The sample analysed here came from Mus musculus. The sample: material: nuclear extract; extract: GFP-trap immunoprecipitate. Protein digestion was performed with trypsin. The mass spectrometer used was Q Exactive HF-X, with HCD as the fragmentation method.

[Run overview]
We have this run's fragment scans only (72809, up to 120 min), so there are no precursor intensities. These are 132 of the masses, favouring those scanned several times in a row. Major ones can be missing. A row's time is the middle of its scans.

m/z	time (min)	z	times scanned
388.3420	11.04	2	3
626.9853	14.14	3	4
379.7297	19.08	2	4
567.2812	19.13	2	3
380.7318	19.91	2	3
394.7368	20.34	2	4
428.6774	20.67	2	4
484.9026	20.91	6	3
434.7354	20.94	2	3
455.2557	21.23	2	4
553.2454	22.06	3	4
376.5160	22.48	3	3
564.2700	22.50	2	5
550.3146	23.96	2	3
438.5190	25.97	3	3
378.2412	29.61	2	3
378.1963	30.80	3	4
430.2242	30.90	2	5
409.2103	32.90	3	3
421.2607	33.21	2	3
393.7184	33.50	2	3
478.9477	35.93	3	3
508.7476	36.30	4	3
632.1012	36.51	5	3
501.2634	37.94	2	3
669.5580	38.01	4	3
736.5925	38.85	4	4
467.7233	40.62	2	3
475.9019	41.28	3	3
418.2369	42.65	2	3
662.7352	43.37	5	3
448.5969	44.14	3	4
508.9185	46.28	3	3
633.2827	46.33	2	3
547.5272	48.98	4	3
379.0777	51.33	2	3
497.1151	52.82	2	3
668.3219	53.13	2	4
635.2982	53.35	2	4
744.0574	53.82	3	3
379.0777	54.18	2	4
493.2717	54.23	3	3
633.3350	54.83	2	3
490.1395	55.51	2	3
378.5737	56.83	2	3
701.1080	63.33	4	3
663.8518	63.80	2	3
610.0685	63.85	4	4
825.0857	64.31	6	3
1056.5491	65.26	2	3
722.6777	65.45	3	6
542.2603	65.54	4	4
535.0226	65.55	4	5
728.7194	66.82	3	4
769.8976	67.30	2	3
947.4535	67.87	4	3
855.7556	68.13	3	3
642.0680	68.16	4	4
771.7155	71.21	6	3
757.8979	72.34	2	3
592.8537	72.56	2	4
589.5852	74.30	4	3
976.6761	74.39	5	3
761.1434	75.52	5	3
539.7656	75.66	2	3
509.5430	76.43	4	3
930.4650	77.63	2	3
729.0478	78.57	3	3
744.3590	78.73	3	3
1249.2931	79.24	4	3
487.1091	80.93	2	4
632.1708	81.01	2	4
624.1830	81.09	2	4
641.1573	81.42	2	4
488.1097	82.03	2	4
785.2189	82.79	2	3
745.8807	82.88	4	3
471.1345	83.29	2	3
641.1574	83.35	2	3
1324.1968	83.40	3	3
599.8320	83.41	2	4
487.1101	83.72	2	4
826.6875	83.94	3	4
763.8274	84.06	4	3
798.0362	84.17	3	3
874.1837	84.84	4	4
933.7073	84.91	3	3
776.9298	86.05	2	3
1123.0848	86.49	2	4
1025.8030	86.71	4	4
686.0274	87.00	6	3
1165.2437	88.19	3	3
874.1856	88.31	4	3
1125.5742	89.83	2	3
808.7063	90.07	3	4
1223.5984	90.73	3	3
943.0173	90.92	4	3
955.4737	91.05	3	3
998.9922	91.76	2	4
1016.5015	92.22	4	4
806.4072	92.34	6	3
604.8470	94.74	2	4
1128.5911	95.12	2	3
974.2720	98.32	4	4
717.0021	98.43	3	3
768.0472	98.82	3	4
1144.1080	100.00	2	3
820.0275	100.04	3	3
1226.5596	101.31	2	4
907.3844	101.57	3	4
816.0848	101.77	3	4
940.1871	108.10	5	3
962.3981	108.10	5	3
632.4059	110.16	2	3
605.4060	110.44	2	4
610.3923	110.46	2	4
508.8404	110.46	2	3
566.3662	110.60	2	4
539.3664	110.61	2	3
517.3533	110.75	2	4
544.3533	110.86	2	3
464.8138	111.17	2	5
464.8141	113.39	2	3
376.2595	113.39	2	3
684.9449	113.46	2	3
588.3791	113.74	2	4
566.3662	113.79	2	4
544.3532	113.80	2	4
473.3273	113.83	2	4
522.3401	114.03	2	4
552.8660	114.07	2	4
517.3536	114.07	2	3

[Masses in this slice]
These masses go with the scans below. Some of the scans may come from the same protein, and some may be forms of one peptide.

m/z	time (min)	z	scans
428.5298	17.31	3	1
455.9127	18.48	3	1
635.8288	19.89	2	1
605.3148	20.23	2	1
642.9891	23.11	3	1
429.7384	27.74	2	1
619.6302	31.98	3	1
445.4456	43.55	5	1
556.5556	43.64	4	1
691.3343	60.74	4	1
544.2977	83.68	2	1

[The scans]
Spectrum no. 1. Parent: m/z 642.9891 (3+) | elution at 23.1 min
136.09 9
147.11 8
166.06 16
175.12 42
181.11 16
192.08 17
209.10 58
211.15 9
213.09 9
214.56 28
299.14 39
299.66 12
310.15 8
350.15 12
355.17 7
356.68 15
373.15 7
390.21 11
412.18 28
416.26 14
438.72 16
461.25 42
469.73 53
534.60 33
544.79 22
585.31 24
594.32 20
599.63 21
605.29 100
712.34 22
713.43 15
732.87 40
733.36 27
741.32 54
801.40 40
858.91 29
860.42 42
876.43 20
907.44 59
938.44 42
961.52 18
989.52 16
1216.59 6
Assignment: IPDHPRSSVPENHAQSR
Certainty: 99%
Lower-ranked matches: none
Source protein: Serine/arginine repetitive matrix protein 2 (Srrm2, Q8BTI8)
Annotated peaks:
  175.12 y1
  211.15 b2
  299.66 y5 2+
  350.15 int. PDH
  356.68 y6 2+
  390.21 y3
  461.25 y4
  469.73 y8 2+
  534.60 y14 3+
  605.29 y16 3+
  712.34 y6
  732.87 y13 2+
  801.40 y14 2+
  858.91 y15 2+
  907.44 y16 2+
  938.44 y8
  961.52 a9
  989.52 b9

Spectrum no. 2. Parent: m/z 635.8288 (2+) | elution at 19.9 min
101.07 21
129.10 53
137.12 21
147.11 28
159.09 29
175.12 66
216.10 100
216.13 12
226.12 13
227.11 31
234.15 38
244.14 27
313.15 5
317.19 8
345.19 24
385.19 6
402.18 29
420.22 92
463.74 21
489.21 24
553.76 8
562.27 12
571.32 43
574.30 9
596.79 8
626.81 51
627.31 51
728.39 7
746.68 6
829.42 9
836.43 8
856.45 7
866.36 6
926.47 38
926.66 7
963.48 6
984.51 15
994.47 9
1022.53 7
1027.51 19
Assignment: SRTPPSAPSQSR
Certainty: 90%
Lower-ranked matches: none
Source protein: Serine/arginine repetitive matrix protein 2 (Srrm2, Q8BTI8)
Annotated peaks:
  101.07 imm(Q)
  175.12 y1
  227.11 b2-NH3
  244.14 b2
  317.19 a3
  345.19 b3
  463.74 y9 2+
  574.30 y5
  627.31 p-NH3 2+
  829.42 y8
  926.47 y9
  1027.51 y10

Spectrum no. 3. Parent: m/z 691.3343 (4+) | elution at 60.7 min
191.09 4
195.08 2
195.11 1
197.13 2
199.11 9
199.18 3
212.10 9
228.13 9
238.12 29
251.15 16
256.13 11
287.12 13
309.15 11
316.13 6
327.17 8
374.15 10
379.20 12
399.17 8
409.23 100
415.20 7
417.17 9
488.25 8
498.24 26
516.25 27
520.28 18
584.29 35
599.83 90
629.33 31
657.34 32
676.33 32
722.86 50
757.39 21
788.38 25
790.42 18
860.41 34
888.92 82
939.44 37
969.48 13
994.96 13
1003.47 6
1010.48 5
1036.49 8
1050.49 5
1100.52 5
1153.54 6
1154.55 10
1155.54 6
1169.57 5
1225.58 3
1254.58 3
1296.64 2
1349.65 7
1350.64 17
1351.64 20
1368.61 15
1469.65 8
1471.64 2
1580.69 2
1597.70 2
Assignment: TPMSVLQQTGGSMMDGPGPRIPDHPR
Certainty: 99%
Lower-ranked matches: none
Source protein: Serine/arginine repetitive matrix protein 2 (Srrm2, Q8BTI8)
Annotated peaks:
  199.11 b2
  212.10 int. GPG
  309.15 int. GPGP
  316.13 int. PMS
  399.17 b4-H2O
  409.23 y3
  415.20 int. PMSV
  488.25 a5
  498.24 b5-H2O
  516.25 b5
  599.83 y11 2+
  629.33 b6
  657.34 y12 2+
  722.86 y13 2+
  757.39 b7
  788.38 y14 2+
  860.41 y16 2+
  888.92 y17 2+
  939.44 y18 2+
  969.48 b9-NH3
  994.96 y19-NH3 2+
  1003.47 y19 2+
  1169.57 b12-H2O
  1296.64 y12-NH3

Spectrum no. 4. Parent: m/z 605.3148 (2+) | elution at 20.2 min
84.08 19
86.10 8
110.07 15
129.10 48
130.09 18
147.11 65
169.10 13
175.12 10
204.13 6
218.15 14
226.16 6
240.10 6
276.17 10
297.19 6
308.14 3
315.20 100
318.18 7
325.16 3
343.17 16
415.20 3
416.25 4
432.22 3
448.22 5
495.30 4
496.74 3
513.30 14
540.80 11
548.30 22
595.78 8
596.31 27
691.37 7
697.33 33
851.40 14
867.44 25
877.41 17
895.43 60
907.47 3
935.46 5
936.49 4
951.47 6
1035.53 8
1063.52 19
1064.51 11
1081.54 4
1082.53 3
Assignment: EGRPQEPTPAK
Certainty: 99%
Lower-ranked matches: none
Source protein: Serine/arginine repetitive matrix protein 2 (Srrm2, Q8BTI8)
Annotated peaks:
  84.08 imm(K-NH3)
  129.10 y1-H2O
  130.09 y1-NH3
  147.11 y1
  169.10 int. PA
  218.15 y2
  297.19 y3-H2O
  315.20 y3
  325.16 b3-H2O
  343.17 b3
  416.25 y4
  448.22 b8 2+
  495.30 y5-H2O
  496.74 b9 2+
  513.30 y5
  540.80 y10 2+
  596.31 p-H2O 2+
  697.33 b6
  877.41 b8-H2O
  895.43 b8
  1035.53 a10
  1063.52 b10

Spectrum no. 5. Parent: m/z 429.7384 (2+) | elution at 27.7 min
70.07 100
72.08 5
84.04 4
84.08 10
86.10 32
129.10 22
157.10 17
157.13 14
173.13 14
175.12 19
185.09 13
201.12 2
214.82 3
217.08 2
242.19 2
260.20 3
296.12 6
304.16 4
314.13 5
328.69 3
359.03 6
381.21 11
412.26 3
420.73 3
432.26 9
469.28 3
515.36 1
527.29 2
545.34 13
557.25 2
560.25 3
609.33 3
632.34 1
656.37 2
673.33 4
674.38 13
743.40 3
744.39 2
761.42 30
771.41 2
Assignment: PSELKER
Certainty: 99%
Lower-ranked matches: none
Source protein: Serine/arginine repetitive matrix protein 2 (Srrm2, Q8BTI8)
Annotated peaks:
  70.07 imm(P)
  84.04 imm(E-H2O)
  84.08 imm(K-NH3)
  86.10 imm(L/I)
  157.10 a2
  175.12 y1
  185.09 b2
  217.08 int. SE
  242.19 int. LK
  296.12 b3-H2O
  304.16 y2
  314.13 b3
  328.69 y5-H2O 2+
  381.21 y6 2+
  420.73 p-H2O 2+
  432.26 y3
  545.34 y4
  656.37 y5-H2O
  674.38 y5
  743.40 y6-H2O
  744.39 y6-NH3
  761.42 y6

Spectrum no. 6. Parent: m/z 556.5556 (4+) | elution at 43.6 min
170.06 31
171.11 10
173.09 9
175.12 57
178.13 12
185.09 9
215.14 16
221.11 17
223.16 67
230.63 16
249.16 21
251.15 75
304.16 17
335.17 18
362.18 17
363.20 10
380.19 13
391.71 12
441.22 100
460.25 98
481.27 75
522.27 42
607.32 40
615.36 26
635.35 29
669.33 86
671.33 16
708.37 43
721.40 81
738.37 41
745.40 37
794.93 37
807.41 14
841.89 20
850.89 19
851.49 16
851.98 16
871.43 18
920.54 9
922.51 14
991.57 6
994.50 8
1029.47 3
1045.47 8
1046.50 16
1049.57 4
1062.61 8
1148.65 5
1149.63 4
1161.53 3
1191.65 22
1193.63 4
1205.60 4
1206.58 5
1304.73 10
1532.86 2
Assignment: HLEAALVKRPNPDILDHER
Certainty: 99%
Lower-ranked matches: none
Source protein: Serine/arginine repetitive matrix protein 2 (Srrm2, Q8BTI8)
Annotated peaks:
  175.12 y1
  221.11 y3 2+
  223.16 a2
  251.15 b2
  304.16 y2
  335.17 y5 2+
  362.18 b3-H2O
  380.19 b3
  391.71 y6 2+
  441.22 y3
  481.27 b13 3+
  522.27 b5
  615.36 b11 2+
  635.35 b6
  669.33 y5
  721.40 b13 2+
  745.40 y12 2+
  794.93 y13 2+
  922.51 y16 2+
  994.50 y8
  1205.60 y10
Another precursor seems to contribute: YPSHSVQYTFPSTR [z=3] - y3 363.20, y4 460.25, y5 607.32, y6 708.37, y7 871.43

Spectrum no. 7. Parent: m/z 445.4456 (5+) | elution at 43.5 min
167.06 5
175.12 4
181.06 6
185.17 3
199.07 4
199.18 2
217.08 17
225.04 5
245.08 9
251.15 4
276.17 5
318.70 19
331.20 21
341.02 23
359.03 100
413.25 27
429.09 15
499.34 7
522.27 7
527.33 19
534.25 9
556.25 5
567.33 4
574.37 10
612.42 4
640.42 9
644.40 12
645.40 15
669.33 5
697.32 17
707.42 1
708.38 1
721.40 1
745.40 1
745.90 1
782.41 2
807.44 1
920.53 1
Same neutral mass as scan 6, at another charge and at about the same time. Recurring here: that scan's b2, b5, b13 2+, y1, y5 and y12 2+.
Assignment: HLEAALVKRPNPDILDHER
Certainty: 90%
Lower-ranked matches: none
Source protein: Serine/arginine repetitive matrix protein 2 (Srrm2, Q8BTI8)
Annotated peaks:
  175.12 y1
  251.15 b2
  522.27 b5
  556.25 y4
  669.33 y5
  721.40 b13 2+
  745.40 y12 2+
  745.90 y12 2+ isotope
  782.41 y6

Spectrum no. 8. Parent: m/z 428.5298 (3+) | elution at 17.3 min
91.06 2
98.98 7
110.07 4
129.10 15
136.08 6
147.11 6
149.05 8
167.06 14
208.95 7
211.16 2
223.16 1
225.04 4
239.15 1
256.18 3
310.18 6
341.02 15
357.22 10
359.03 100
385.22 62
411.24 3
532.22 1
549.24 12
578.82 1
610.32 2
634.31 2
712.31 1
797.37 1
Assignment: QSSSPYEDKDK
Certainty: 90%
Lower-ranked matches: none
Source protein: Serine/arginine repetitive matrix protein 2 (Srrm2, Q8BTI8)
Annotated peaks:
  129.10 y1-H2O
  136.08 imm(Y)
  147.11 y1
  634.31 y5
  797.37 y6

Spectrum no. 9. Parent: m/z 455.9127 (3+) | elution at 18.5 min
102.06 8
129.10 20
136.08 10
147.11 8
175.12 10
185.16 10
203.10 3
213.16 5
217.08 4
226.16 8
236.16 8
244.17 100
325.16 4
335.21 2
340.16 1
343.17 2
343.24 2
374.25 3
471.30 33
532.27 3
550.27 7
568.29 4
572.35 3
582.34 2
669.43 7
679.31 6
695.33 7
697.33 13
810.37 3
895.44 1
Against scan 4, the neutral mass is about 156.10 Da heavier. The peaks in common include that scan's b3, b6 and b8. Moved by the same mass: that scan's y2 to 374.25 (y3 here), y3 to 471.30 (y4 here), y4 to 572.35 (y5 here).
Assignment: EGRPQEPTPAKR
Certainty: 99%
Lower-ranked matches: none
Source protein: Serine/arginine repetitive matrix protein 2 (Srrm2, Q8BTI8)
Annotated peaks:
  102.06 a1
  175.12 y1
  236.16 y4 2+
  325.16 b3-H2O
  335.21 y6 2+
  340.16 b6-H2O 2+
  343.17 b3
  374.25 y3
  471.30 y4
  532.27 b10 2+
  550.27 b5-H2O
  568.29 b5
  572.35 y5
  679.31 b6-H2O
  697.33 b6
  895.44 b8

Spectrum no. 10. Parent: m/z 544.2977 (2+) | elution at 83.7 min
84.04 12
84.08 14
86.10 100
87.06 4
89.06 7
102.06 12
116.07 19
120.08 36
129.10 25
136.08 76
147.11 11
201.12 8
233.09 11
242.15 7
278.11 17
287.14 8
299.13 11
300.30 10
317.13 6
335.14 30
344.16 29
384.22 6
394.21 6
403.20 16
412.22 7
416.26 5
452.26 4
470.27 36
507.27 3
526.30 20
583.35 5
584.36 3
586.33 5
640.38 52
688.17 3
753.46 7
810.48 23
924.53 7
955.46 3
Assignment: YNGIGLPTPR
Certainty: 99%
Lower-ranked matches: none
Source protein: Serine/arginine repetitive matrix protein 2 (Srrm2, Q8BTI8)
Annotated peaks:
  86.10 imm(L/I)
  87.06 imm(N)
  136.08 imm(Y)
  278.11 b2
  317.13 b3-H2O
  335.14 b3
  470.27 y4
  640.38 y6
  753.46 y7
  810.48 y8
  924.53 y9

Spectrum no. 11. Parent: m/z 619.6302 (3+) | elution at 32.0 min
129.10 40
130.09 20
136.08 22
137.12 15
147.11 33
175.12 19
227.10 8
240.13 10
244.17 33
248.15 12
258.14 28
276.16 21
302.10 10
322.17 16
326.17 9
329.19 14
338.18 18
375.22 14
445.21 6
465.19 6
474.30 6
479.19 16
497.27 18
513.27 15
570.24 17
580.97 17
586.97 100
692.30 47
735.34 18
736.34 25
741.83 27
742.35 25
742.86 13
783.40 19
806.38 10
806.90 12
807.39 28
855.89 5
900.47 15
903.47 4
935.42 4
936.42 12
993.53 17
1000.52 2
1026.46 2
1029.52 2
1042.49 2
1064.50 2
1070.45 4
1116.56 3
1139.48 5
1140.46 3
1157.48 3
Assignment: SSRRSS(+79.97)SELSPEVVEK
Certainty: 30%
Lower-ranked matches: SSRRS(+79.97)SSELSPEVVEK - 25%; SS(+79.97)RRSSSELSPEVVEK - 25%; S(+79.97)SRRSSSELSPEVVEK - 10%
Localization is not certain.
Source protein: Serine/arginine repetitive matrix protein 2 (Srrm2, Q8BTI8)
Annotated peaks under the best match:
  129.10 y1-H2O
  130.09 y1-NH3
  147.11 y1
  227.10 int. PE
  258.14 y2-H2O
  276.16 y2
  322.17 b6-H3PO4 2+
  326.17 int. PEV
  375.22 y3
  474.30 y4
  479.19 b8 2+
  570.24 b10-H2O 2+
  586.97 p-H3PO4 3+
  692.30 b12 2+
  741.83 b13 2+
  806.90 b15-H3PO4 2+
  855.89 b15 2+
  1070.45 b9
  1116.56 y10
  1139.48 b10-H2O
  1140.46 b10-NH3
  1157.48 b10

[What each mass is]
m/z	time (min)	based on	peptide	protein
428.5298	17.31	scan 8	QSSSPYEDKDK	Srrm2
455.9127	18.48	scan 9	EGRPQEPTPAKR	Srrm2
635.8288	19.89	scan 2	SRTPPSAPSQSR	Srrm2
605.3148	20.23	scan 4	EGRPQEPTPAK	Srrm2
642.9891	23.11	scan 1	IPDHPRSSVPENHAQSR	Srrm2
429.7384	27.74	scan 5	PSELKER	Srrm2
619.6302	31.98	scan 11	SSRRSS(+79.97)SELSPEVVEK (site uncertain)	Srrm2
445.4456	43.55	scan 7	HLEAALVKRPNPDILDHER	Srrm2
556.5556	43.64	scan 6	HLEAALVKRPNPDILDHER	Srrm2
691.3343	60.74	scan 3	TPMSVLQQTGGSMMDGPGPRIPDHPR	Srrm2
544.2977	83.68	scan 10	YNGIGLPTPR	Srrm2

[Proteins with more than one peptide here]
- Scans 1, 2, 3, 4, 5, 6, 7, 8, 9, 10 and 11: 10 peptides of Serine/arginine repetitive matrix protein 2 (Srrm2, Q8BTI8). These scans cover residues 2-11, 44-62, 330-340, 1126-1132, 1334-1349, 2096-2132, 2360-2371 and 2546-2557 of its 2703 residues.